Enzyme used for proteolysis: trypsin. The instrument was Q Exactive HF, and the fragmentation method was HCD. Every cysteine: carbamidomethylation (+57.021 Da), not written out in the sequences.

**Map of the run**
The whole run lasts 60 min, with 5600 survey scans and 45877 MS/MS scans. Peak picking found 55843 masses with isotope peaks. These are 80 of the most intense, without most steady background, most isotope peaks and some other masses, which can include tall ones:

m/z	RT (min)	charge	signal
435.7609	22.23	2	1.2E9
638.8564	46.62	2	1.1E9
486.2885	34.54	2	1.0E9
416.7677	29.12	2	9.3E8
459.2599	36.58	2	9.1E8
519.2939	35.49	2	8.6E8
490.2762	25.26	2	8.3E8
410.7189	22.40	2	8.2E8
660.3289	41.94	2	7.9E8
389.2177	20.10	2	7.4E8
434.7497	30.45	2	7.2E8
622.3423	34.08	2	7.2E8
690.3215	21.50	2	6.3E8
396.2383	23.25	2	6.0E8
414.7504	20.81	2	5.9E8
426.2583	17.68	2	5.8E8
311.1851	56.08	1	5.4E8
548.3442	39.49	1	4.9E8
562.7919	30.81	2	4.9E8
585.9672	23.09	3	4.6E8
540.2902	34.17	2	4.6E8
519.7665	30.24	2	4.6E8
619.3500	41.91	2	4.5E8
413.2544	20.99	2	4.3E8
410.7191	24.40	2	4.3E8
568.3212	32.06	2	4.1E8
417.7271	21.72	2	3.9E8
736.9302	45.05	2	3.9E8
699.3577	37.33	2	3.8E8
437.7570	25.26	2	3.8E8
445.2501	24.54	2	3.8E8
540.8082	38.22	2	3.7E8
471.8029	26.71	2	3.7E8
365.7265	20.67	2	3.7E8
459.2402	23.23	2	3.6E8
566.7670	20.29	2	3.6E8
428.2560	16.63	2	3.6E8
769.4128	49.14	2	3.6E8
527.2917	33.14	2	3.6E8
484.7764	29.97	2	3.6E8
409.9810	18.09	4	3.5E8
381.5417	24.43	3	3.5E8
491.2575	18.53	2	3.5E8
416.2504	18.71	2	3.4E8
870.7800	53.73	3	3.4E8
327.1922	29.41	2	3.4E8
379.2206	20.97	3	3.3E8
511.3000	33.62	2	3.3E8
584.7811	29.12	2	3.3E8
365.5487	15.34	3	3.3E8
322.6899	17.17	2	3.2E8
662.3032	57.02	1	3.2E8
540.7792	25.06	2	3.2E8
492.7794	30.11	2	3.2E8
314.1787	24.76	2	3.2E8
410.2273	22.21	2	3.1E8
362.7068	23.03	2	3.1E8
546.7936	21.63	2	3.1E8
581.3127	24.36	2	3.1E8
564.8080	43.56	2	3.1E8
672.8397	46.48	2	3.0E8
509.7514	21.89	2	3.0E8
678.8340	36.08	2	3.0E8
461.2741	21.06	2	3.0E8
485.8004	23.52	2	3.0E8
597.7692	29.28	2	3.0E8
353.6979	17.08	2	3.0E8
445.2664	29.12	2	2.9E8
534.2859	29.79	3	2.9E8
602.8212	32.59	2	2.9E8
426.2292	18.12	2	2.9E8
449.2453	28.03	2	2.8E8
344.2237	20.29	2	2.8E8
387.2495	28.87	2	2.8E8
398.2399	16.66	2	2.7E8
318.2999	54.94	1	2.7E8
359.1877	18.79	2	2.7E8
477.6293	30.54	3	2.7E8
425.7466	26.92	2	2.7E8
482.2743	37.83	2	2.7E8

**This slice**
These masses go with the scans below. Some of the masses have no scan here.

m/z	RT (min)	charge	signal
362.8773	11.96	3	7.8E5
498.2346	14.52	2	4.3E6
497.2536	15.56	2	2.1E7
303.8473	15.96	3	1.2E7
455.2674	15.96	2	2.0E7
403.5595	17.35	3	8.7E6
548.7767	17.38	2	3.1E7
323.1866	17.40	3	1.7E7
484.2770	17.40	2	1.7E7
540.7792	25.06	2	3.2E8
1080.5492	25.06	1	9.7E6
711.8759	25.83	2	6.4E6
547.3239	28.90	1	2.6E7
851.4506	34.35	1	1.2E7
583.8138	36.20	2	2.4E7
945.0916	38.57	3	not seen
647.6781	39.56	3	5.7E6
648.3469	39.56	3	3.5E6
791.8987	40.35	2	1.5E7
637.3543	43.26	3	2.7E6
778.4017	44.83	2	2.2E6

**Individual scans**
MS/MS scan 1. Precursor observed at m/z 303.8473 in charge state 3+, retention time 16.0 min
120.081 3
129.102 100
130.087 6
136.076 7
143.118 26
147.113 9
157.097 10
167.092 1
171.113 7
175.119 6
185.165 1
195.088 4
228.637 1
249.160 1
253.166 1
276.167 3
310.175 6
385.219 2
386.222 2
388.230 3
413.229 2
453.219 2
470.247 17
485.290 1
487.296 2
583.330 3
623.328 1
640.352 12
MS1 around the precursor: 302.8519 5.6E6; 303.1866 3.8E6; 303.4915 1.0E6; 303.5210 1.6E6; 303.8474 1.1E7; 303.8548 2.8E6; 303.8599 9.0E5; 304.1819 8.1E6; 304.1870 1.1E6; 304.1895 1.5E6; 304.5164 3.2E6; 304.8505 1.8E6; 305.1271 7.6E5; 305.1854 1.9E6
Assigned peaks:
175.12,y_1 +R
276.17,y_2 +T
413.23,y_3 +H
470.25,y_4 +G
583.33,y_5 +I
640.35,y_6 +G
157.10,b_2 +GV
453.22,y_4-17
623.33,y_6-17
129.10,a_2
143.12,int(IG-28)
167.09,int(GH-28)
171.11,int(IG)
195.09,int(GH)
Peptide: GVIGIGHTR
Chance of being right: 99%

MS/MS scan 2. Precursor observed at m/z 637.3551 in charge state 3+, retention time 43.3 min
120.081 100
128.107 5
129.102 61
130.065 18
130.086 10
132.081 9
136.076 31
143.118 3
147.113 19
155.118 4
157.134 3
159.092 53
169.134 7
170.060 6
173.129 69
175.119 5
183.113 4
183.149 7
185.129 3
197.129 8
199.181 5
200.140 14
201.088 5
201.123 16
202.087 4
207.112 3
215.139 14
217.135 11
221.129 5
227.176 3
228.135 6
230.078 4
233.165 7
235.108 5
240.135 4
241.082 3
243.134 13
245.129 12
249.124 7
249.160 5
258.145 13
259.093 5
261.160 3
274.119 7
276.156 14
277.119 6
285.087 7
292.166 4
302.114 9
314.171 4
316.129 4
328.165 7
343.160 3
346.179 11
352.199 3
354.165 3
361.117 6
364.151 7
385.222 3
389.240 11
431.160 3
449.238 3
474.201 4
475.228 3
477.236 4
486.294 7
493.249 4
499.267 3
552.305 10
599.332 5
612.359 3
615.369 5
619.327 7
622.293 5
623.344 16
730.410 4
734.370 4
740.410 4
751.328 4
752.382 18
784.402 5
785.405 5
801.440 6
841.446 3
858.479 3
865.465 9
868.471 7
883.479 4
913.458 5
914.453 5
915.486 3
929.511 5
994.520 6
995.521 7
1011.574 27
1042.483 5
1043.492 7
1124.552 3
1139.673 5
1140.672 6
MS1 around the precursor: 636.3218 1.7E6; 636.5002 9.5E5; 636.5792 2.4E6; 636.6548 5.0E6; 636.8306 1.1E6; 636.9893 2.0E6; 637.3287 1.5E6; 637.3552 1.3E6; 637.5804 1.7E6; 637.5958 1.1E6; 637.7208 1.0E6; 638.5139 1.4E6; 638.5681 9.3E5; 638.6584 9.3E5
Assigned peaks:
147.11,y_1 +K
730.41,y_6
858.48,y_7 +Q
929.51,y_8 +A
215.14,b_2 +TL
352.20,b_3 +H
499.27,b_4 +F
612.36,b_5 +I
740.41,b_6 +Q
868.47,b_7 +Q
129.10,y_1-18
130.09,y_1-17
258.15,y_2-17
385.22,y_3-18
841.45,y_7-17
197.13,b_2-18
120.08,imm(F)
Peptide: TLHFIQQLAQDLVQQK
Chance of being right: 99%

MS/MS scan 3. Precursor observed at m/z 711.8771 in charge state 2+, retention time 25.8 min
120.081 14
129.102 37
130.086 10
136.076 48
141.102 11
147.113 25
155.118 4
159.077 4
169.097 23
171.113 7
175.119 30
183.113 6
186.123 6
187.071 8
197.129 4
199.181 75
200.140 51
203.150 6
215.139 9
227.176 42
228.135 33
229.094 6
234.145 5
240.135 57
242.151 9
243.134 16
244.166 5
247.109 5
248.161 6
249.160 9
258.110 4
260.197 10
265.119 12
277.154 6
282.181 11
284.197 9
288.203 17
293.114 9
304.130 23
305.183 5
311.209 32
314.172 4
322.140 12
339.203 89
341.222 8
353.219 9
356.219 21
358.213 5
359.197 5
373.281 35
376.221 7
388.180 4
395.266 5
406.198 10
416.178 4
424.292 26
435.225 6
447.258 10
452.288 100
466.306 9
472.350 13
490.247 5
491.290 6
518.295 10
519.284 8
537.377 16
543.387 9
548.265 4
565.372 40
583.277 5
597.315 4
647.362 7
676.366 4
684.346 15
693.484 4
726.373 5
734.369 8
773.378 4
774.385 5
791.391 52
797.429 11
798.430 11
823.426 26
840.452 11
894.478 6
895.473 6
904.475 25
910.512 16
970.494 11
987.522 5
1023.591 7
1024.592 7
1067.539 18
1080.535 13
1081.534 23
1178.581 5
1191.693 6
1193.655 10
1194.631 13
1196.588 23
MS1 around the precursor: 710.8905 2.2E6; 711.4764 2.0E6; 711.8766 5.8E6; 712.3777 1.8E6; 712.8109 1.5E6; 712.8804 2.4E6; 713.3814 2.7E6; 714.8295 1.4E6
Assigned peaks:
147.11,y_1 +K
234.15,y_2 +S
305.18,y_3 +A
548.27,y_5 +QD
676.37,y_6 +K
823.43,y_7 +F
894.48,y_8 +A
1080.54,y_10 +GE
597.32,y_11^2 +I
228.14,b_2 +NL
341.22,b_3 +I
129.10,y_1-18
130.09,y_1-17
200.14,a_2
120.08,imm(F)
1081.53,y_10 iso1
Peptide: NLIGEAFKQDASK via the M+2 peak
Chance of being right: 90%

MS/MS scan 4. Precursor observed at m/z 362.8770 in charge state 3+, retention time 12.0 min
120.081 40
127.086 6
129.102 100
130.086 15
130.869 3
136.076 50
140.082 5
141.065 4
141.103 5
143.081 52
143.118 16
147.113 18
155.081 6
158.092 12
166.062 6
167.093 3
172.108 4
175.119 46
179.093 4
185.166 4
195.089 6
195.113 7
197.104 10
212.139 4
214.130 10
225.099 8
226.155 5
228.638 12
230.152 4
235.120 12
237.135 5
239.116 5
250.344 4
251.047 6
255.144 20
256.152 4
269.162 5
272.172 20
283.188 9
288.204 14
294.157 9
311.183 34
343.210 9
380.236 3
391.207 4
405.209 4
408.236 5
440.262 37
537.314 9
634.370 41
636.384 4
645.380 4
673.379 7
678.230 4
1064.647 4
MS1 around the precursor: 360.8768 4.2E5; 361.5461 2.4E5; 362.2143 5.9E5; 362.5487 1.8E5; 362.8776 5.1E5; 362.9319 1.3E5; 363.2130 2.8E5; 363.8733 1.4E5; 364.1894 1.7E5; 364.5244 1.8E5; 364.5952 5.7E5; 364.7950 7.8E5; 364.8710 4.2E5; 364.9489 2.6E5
Assigned peaks:
175.12,y_1 +R
272.17,y_2 +P
343.21,y_3 +A
172.11,y_3^2
440.26,y_4 +P
537.31,y_5 +P
269.16,y_5^2
634.37,y_6 +P
143.08,b_2 +AA
408.24,b_9^2
158.09,y_1-17
255.14,y_2-17
212.14,a_3
311.18,int(PGR)
Peptide: AAPGRPPPAPR
Chance of being right: 99%

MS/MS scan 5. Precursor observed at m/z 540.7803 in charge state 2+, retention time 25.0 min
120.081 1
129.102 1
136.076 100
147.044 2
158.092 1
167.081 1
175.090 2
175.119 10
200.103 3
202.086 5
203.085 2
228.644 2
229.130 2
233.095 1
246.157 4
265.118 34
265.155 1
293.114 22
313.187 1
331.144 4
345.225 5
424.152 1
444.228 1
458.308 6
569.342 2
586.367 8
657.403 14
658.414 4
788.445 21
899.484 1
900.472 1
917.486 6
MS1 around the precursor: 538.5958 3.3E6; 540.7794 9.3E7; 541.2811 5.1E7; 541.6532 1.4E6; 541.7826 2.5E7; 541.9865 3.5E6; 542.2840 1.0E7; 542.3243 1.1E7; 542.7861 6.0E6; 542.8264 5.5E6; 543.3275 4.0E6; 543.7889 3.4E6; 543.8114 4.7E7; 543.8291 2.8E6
Assigned peaks:
175.12,y_1 +R
246.16,y_2 +A
345.23,y_3 +V
458.31,y_4 +I
586.37,y_5 +Q
657.40,y_6 +A
788.45,y_7 +M
917.49,y_8 +E
293.11,b_2 +YE
424.15,b_3 +M
158.09,y_1-17
229.13,y_2-17
569.34,y_5-17
899.48,y_8-18
265.12,a_2
175.09,int(MA-28)
200.10,int(AQ)
203.09,int(MA)
313.19,int(AQI)
331.14,int(MAQ)
444.23,int(MAQI)
136.08,imm(Y)
Peptide: YEMAQIVAR
Chance of being right: 99%

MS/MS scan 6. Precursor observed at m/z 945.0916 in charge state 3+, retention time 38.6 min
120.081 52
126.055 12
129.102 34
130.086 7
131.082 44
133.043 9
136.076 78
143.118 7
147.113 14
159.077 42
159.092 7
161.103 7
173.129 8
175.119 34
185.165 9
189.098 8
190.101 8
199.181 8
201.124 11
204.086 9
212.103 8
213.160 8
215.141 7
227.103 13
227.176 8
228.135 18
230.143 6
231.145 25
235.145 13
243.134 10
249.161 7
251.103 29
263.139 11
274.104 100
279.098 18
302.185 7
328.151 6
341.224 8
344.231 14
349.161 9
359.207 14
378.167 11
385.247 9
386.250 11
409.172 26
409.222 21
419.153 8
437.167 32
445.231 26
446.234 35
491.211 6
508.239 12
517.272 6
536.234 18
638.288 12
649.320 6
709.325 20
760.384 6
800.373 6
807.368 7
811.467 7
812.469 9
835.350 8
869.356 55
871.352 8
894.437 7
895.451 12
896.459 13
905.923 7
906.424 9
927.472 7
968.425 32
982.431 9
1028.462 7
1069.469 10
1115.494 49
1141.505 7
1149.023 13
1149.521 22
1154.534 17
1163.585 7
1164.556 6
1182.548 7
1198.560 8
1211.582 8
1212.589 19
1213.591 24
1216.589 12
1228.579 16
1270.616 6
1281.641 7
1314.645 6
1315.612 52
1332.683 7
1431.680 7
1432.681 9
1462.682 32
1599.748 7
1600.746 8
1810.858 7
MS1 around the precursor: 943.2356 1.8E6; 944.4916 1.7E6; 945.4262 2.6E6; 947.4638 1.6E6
Assigned peaks:
175.12,y_1 +R
409.22,y_3 +AY
638.29,y_5 +ND
709.33,y_6 +A
869.36,y_7 +C
968.43,y_8 +V
1115.49,y_9 +F
1228.58,y_10 +I
1315.61,y_11 +S
1462.68,y_12 +F
1599.75,y_13 +H
800.37,y_13^2
905.92,y_15^2 +PN
1149.02,y_19^2
1198.56,y_20^2 +V
159.08,b_2 +SA
274.10,b_3 +D
437.17,b_4 +Y
536.23,b_5 +V
649.32,b_6 +L
419.15,b_4-18
131.08,a_2
409.17,a_4
508.24,a_5
173.13,int(SI-28)
185.17,int(VL-28)
201.12,int(SI)
212.10,int(PN)
213.16,int(VL)
215.14,int(LE-28)
227.10,int(EP)
235.15,int(YV-28)
243.13,int(LE)
251.10,int(DY-28)
263.14,int(YV)
279.10,int(DY)
349.16,int(PNH)
378.17,int(DYV)
120.08,imm(F)
133.04,imm(C(cam))
136.08,imm(Y)
906.42,y_15^2 iso1
1149.52,y_19^2 iso1
1600.75,y_13 iso1
Peptide: SADYVLEDEPNHFSIFVCANDAYR via the M+1 peak
Chance of being right: 99%

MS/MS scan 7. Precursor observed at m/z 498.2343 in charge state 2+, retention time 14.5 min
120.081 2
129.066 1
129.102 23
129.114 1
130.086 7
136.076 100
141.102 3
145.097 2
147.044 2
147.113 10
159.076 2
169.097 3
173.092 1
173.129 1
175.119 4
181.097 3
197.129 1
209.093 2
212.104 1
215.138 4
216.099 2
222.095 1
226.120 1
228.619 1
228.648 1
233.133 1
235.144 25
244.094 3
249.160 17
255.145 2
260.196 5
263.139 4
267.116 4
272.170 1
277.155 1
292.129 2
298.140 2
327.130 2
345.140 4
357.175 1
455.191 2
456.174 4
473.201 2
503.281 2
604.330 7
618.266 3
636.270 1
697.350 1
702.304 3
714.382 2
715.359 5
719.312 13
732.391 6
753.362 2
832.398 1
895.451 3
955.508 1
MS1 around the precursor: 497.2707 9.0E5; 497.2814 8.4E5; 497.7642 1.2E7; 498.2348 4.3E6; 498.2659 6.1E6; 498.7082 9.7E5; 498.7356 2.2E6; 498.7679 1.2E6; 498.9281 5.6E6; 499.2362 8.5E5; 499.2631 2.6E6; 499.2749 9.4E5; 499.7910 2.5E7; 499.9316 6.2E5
Assigned peaks:
175.12,y_1 +R
272.17,y_2 +P
618.27,y_5 +GEC
719.31,y_6 +T
832.40,y_7 +I
277.16,b_2 +YI
255.15,y_2-17
249.16,a_2
159.08,int(TG)
197.13,int(IT-18)
215.14,int(IT)
129.11,imm(R)
136.08,imm(Y)
Peptide: YITGECPR
Chance of being right: 99%
Probably co-isolated: VYQTNEIK (2+), giving y_1 147.11, y_2 260.20, b_2 263.14, y_4 503.28, y_5 604.33, y_6 732.39, y_7 895.45

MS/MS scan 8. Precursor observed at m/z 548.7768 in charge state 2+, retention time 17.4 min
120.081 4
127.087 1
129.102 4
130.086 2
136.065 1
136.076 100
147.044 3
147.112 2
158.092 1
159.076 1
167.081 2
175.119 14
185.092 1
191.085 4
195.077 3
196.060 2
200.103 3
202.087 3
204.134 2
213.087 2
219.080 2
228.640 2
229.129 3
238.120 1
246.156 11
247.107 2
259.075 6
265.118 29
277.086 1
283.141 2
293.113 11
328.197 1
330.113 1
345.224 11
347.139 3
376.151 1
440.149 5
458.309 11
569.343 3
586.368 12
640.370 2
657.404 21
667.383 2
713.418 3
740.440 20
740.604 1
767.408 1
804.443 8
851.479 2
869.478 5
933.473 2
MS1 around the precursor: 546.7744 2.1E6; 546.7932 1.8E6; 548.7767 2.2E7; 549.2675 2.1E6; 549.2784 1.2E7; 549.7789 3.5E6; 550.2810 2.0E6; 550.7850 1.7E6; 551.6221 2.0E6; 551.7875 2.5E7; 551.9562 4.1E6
Against scan 5, this peptide measures about 15.99 Da heavier. Shared peaks include that scan's b_2, y_1, y_2, y_3, y_4, y_5 and y_6. Moved by the same mass: that scan's b_3 to 440.15, y_7 to 804.44.
Assigned peaks:
175.12,y_1 +R
246.16,y_2 +A
345.22,y_3 +V
458.31,y_4 +I
586.37,y_5 +Q
657.40,y_6 +A
804.44,y_7 +M[Oxidation]
293.11,b_2 +YE
440.15,b_3 +M[Oxidation]
158.09,y_1-17
229.13,y_2-17
328.20,y_3-17
569.34,y_5-17
740.44,y_7-64
869.48,y_8-64
376.15,b_3-64
265.12,a_2
191.09,int(M[Oxidation]A-28)
200.10,int(AQ)
219.08,int(M[Oxidation]A)
259.08,int(EM[Oxidation]-18)
277.09,int(EM[Oxidation])
347.14,int(M[Oxidation]AQ)
136.08,imm(Y)
Peptide: YEM[Oxidation]AQIVAR
Chance of being right: 99%

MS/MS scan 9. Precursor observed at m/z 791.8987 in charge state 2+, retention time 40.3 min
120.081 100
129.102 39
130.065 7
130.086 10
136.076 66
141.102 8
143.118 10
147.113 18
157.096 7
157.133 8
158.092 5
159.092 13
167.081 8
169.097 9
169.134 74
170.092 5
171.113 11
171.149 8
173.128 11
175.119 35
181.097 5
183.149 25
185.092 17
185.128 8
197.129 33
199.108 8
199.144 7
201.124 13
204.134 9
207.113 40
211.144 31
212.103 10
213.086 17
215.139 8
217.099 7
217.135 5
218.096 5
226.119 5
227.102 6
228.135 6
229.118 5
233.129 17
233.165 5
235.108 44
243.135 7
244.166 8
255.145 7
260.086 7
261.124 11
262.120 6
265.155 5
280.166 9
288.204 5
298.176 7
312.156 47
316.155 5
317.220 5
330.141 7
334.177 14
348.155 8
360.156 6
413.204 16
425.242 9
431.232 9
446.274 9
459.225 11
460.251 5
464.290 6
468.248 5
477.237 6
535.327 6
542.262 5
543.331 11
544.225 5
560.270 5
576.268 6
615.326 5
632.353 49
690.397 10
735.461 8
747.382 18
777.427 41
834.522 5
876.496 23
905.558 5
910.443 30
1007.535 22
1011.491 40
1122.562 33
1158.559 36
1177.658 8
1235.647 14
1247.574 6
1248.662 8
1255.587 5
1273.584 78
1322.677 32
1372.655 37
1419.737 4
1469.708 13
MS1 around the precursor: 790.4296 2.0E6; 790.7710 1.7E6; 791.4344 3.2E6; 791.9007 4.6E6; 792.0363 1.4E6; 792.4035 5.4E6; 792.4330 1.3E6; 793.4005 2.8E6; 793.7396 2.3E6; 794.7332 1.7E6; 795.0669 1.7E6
Assigned peaks:
175.12,y_1 +R
288.20,y_2 +L
543.33,y_5 +GPT
690.40,y_6 +F
777.43,y_7 +S
876.50,y_8 +V
1007.54,y_9 +M
1122.56,y_10 +D
1235.65,y_11 +L
1322.68,y_12 +S
1419.74,y_13 +P
261.12,b_2 +YP
348.16,b_3 +S
576.27,b_5 +LD
158.09,y_1-17
330.14,b_3-18
233.13,a_2
280.17,int(PSL-18)
298.18,int(PSL)
334.18,int(VSF)
413.20,int(PSLD)
459.23,int(LDMV)
120.08,imm(F)
136.08,imm(Y)
Peptide: YPSLDMVSFGPTLR
Chance of being right: 99%

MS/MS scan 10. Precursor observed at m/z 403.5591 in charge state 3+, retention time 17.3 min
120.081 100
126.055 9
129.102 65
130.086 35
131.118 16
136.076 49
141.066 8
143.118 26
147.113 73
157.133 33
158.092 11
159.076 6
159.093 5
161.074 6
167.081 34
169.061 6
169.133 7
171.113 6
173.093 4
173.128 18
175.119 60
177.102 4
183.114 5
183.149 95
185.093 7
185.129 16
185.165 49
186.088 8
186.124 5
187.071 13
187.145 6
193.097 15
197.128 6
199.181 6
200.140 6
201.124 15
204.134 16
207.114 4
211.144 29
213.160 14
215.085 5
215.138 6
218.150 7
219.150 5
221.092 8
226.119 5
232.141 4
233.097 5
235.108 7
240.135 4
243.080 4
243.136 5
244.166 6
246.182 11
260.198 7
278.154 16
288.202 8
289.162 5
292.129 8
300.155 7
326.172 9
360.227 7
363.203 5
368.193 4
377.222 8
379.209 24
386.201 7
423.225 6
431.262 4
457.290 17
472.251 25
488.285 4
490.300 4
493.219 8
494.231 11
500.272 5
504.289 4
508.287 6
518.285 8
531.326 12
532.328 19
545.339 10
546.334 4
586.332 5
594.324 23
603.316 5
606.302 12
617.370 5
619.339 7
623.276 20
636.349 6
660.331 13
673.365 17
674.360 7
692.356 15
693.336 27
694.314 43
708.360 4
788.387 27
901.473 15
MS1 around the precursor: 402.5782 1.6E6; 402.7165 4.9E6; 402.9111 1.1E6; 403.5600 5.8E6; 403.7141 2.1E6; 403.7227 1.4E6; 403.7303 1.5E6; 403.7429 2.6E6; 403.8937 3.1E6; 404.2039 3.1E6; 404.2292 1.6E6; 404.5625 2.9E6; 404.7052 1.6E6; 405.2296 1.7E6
Assigned peaks:
147.11,y_1 +K
244.17,y_2 +P
457.29,y_4 +GR
586.33,y_5 +E
673.37,y_6 +S
788.39,y_7 +D
901.47,y_8 +L
211.14,b_2 +LP
129.10,y_1-18
130.09,y_1-17
183.15,a_2
326.17,int(PLD)
423.23,int(PPLD)
Peptide: LPPLDSEGRPK
Chance of being right: 99%

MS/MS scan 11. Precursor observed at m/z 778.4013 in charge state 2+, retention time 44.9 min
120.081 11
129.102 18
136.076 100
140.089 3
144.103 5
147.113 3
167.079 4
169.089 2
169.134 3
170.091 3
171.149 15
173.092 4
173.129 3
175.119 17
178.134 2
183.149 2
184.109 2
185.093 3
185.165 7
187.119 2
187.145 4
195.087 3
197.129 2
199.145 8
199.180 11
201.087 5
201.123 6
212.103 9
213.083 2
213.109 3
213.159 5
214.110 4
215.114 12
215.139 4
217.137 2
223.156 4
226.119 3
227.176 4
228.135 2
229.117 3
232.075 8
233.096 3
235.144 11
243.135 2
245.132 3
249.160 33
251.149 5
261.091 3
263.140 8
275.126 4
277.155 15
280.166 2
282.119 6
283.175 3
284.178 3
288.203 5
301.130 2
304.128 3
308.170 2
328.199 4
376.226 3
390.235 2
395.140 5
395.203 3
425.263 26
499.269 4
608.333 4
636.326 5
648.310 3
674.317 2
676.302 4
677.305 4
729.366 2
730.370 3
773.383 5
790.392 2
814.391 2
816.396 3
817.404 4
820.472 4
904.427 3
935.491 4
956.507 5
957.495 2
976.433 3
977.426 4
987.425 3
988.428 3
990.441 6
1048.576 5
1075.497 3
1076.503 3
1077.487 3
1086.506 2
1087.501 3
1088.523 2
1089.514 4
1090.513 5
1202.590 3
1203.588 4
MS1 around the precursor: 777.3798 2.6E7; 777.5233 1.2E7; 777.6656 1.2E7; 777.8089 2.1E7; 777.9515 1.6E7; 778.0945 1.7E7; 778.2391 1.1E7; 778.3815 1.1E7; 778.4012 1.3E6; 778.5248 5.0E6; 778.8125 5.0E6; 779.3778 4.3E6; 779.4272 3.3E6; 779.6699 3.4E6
Assigned peaks:
175.12,y_1 +R
820.47,y_7
935.49,y_8 +D
1048.58,y_9 +L
232.08,b_2 +AC
395.14,b_3 +Y
120.08,imm(F)
136.08,imm(Y)
Peptide: ACYILDSFNLLAR
Chance of being right: 50%

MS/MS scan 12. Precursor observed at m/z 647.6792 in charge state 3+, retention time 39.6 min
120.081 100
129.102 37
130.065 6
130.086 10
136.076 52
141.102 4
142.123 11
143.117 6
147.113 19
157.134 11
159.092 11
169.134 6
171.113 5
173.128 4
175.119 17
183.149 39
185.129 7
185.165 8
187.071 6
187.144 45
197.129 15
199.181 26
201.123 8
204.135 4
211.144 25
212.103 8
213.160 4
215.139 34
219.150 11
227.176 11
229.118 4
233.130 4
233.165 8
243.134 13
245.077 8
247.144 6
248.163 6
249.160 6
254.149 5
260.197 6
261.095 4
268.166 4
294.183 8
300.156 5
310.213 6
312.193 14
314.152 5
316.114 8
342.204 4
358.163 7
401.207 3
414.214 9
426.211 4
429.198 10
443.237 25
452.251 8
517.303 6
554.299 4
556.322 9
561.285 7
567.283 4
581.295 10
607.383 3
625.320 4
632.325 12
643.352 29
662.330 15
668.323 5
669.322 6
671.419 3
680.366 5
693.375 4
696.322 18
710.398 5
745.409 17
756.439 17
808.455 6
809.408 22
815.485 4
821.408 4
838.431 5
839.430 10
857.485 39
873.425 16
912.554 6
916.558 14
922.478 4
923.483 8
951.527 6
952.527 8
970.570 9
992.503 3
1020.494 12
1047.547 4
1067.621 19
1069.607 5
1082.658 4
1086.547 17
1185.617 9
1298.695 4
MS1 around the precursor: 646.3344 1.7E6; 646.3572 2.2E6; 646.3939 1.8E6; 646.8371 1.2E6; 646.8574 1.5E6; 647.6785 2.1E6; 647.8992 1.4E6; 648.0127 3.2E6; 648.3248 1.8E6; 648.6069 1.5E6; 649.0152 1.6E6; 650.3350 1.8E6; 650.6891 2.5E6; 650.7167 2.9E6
Assigned peaks:
147.11,y_1 +K
248.16,y_2 +T
452.25,y_4 +GF
567.28,y_5 +D
680.37,y_6 +L
808.46,y_7 +K
923.48,y_8 +D
1086.55,y_9 +Y
1185.62,y_10 +V
1298.70,y_11 +L
215.14,b_2 +IT
129.10,y_1-18
130.09,y_1-17
197.13,b_2-18
310.21,b_3-18
625.32,b_6-18
838.43,b_15-18^2
187.14,a_2
300.16,int(LAD)
316.11,int(ADE)
342.20,int(ELV)
358.16,int(DEL)
429.20,int(LADE)
120.08,imm(F)
136.08,imm(Y)
Peptide: ITLADELVYDKLDGFTK
Chance of being right: 99%

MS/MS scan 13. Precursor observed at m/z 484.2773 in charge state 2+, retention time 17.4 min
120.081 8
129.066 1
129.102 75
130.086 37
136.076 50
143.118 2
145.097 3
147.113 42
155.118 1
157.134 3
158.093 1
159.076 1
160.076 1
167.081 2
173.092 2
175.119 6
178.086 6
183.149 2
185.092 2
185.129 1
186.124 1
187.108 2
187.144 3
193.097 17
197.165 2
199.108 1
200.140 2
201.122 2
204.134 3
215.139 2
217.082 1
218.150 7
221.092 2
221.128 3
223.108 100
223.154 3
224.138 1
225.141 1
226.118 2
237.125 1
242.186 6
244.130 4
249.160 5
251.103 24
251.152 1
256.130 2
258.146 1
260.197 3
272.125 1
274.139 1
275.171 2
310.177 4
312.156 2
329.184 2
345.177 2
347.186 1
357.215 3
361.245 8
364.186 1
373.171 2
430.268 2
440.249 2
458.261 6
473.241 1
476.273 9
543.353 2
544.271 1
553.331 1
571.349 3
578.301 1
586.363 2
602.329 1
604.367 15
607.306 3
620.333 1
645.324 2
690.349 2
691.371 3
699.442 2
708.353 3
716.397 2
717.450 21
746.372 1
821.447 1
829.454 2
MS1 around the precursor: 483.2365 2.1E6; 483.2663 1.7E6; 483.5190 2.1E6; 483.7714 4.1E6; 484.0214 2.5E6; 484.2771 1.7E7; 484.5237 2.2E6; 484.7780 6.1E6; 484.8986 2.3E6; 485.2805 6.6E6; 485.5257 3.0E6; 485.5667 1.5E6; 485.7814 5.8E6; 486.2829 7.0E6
Assigned peaks:
147.11,y_1 +K
260.20,y_2 +L
361.25,y_3 +T
476.27,y_4 +D
604.37,y_5 +K
717.45,y_6 +L
251.10,b_2 +SY
364.19,b_3 +L
607.31,b_5 +KD
708.35,b_6 +T
821.45,b_7 +L
129.10,y_1-18
130.09,y_1-17
242.19,y_2-18
458.26,y_4-18
586.36,y_5-18
699.44,y_6-18
690.35,b_6-18
223.11,a_2
187.14,int(TL-28)
215.14,int(TL)
217.08,int(DT)
244.13,int(KD)
345.18,int(KDT)
357.22,int(LKD)
136.08,imm(Y)
Peptide: SYLKDTLK
Chance of being right: 99%

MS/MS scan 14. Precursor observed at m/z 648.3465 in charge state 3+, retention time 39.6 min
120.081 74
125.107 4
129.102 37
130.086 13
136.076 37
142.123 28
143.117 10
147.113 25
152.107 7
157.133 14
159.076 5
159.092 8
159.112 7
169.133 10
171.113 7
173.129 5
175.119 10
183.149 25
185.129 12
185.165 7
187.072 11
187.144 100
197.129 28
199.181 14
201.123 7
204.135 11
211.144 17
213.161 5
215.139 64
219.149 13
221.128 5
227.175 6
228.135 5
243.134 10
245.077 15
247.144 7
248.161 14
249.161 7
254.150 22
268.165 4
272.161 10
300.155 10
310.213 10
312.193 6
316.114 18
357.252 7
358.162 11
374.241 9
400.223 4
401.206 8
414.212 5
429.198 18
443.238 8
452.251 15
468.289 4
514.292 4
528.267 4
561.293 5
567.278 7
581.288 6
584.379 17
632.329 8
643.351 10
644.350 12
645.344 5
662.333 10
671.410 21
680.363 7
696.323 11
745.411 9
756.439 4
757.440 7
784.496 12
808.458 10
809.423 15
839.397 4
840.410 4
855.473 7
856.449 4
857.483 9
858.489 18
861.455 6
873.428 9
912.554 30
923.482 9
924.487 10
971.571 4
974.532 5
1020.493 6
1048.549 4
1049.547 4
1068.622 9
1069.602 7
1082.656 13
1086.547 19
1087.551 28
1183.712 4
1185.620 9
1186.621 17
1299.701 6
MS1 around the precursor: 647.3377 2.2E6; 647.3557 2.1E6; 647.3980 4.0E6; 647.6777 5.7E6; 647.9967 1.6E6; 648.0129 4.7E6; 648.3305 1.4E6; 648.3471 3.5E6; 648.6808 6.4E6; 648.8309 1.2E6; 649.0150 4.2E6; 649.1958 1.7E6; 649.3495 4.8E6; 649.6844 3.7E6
Assigned peaks:
147.11,y_1 +K
248.16,y_2 +T
452.25,y_4 +GF
567.28,y_5 +D
680.36,y_6 +L
808.46,y_7 +K
923.48,y_8 +D
1086.55,y_9 +Y
1185.62,y_10 +V
215.14,b_2 +IT
514.29,b_5 +LAD
129.10,y_1-18
130.09,y_1-17
197.13,b_2-18
310.21,b_3-18
187.14,a_2
300.16,int(LAD)
316.11,int(ADE)
358.16,int(DEL)
401.21,int(TLAD)
429.20,int(LADE)
120.08,imm(F)
136.08,imm(Y)
924.49,y_8 iso1
1087.55,y_9 iso1
1186.62,y_10 iso1
Peptide: ITLADELVYDKLDGFTK via the M+2 peak
Chance of being right: 99%

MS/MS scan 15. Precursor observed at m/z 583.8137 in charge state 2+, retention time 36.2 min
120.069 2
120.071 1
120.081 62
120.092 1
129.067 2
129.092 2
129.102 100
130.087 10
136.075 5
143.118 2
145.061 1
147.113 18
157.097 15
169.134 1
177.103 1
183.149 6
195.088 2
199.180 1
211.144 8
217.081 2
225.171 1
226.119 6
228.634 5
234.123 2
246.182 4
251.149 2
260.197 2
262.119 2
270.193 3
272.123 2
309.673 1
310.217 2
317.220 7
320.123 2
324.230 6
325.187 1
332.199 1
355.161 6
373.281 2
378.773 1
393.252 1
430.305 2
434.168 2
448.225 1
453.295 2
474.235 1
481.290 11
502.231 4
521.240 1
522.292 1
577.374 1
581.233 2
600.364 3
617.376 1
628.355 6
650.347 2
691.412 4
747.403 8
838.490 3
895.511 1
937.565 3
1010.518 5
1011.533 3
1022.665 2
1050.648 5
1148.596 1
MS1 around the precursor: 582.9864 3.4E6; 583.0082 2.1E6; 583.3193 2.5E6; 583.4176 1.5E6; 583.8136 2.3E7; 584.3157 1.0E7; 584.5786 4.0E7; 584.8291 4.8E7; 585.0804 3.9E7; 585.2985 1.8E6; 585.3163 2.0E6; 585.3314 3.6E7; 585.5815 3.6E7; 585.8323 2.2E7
Assigned peaks:
147.11,y_1 +K
246.18,y_2 +V
317.22,y_3 +A
430.31,y_4 +I
577.37,y_5 +F
691.41,y_6 +N
838.49,y_7 +F
895.51,y_8 +G
1010.52,y_9 +D
157.10,b_2 +GV
272.12,b_3 +D
130.09,y_1-17
129.10,a_2
234.12,int(FN-28)
262.12,int(FN)
320.12,int(DGF)
332.20,int(FIA)
434.17,int(DGFN)
120.08,imm(F)
Peptide: GVDGFNFIAVK
Chance of being right: 99%

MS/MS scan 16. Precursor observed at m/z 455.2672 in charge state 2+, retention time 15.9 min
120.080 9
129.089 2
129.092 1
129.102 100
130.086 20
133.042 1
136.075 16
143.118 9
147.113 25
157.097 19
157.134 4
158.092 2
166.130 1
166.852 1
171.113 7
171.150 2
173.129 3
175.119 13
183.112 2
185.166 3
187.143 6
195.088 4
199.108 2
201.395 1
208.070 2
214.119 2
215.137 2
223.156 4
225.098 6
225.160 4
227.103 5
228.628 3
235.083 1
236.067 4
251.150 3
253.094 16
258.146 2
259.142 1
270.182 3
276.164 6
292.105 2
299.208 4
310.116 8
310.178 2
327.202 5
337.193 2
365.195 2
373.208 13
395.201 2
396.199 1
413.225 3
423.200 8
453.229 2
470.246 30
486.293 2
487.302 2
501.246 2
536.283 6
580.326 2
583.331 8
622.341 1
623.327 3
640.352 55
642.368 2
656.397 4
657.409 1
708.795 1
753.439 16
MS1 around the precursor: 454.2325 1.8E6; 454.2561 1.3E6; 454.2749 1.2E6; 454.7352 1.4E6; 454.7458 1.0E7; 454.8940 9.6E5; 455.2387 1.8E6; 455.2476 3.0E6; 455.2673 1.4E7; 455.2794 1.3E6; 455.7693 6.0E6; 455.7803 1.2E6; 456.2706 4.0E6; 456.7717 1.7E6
Same neutral mass as scan 1, in a different charge state and at about the same time. Recurring here: that scan's b_2, y_1, y_2, y_3, y_4, y_5 and y_6.
Assigned peaks:
175.12,y_1 +R
276.16,y_2 +T
413.23,y_3 +H
470.25,y_4 +G
583.33,y_5 +I
640.35,y_6 +G
753.44,y_7 +I
157.10,b_2 +GV
270.18,b_3 +I
327.20,b_4 +G
158.09,y_1-17
259.14,y_2-17
396.20,y_3-17
622.34,y_6-18
623.33,y_6-17
129.10,a_2
299.21,a_4
143.12,int(IG-28)
171.11,int(IG)
195.09,int(GH)
365.20,int(GIGH)
Peptide: GVIGIGHTR
Chance of being right: 99%

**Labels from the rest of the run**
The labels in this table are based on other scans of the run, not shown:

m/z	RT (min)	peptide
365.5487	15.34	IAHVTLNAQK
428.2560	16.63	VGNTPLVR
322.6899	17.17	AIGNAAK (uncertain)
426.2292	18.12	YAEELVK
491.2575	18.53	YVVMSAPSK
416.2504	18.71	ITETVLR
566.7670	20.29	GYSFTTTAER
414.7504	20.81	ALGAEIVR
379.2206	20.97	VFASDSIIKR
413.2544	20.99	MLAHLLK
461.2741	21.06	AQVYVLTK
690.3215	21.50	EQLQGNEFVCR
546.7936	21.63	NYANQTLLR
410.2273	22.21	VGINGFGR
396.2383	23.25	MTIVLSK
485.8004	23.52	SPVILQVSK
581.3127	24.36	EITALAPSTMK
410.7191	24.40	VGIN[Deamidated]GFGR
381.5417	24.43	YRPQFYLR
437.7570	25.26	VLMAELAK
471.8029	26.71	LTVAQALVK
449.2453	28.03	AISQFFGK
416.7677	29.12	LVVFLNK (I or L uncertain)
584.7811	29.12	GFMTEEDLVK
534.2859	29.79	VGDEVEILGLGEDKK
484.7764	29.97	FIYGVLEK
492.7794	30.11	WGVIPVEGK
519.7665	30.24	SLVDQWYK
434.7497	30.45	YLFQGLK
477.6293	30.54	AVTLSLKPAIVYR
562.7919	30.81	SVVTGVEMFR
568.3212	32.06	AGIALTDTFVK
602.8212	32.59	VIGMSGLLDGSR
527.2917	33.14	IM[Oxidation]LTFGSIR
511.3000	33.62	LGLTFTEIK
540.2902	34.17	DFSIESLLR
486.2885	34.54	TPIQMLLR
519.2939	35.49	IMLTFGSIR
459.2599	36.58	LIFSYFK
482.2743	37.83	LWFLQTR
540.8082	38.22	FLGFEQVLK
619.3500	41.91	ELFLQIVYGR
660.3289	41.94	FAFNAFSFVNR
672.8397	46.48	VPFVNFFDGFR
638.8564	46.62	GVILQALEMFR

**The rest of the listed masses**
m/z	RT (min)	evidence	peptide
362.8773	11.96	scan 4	AAPGRPPPAPR
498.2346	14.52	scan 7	YITGECPR
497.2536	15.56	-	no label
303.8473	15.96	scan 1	GVIGIGHTR
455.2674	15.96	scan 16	GVIGIGHTR
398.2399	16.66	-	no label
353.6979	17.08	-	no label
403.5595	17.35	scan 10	LPPLDSEGRPK
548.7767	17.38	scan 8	YEM[Oxidation]AQIVAR
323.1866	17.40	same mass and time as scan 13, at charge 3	SYLKDTLK
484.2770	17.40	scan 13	SYLKDTLK
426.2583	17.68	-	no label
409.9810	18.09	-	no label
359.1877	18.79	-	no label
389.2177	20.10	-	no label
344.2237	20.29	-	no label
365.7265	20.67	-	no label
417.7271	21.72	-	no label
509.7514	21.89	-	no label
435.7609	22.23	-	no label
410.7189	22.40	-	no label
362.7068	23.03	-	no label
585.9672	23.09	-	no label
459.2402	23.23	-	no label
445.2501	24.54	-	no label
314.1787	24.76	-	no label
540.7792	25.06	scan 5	YEMAQIVAR
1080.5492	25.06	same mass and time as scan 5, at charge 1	YEMAQIVAR
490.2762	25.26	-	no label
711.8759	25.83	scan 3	NLIGEAFKQDASK via the M+2 peak
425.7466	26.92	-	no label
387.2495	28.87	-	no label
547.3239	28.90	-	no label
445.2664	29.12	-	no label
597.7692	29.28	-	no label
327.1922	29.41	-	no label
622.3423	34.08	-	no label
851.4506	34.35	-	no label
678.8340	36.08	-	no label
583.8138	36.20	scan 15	GVDGFNFIAVK
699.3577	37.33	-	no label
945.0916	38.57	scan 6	SADYVLEDEPNHFSIFVCANDAYR via the M+1 peak
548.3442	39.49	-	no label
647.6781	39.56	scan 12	ITLADELVYDKLDGFTK
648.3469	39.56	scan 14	ITLADELVYDKLDGFTK via the M+2 peak
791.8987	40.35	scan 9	YPSLDMVSFGPTLR
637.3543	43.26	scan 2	TLHFIQQLAQDLVQQK
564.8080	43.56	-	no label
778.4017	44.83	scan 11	ACYILDSFNLLAR (uncertain)
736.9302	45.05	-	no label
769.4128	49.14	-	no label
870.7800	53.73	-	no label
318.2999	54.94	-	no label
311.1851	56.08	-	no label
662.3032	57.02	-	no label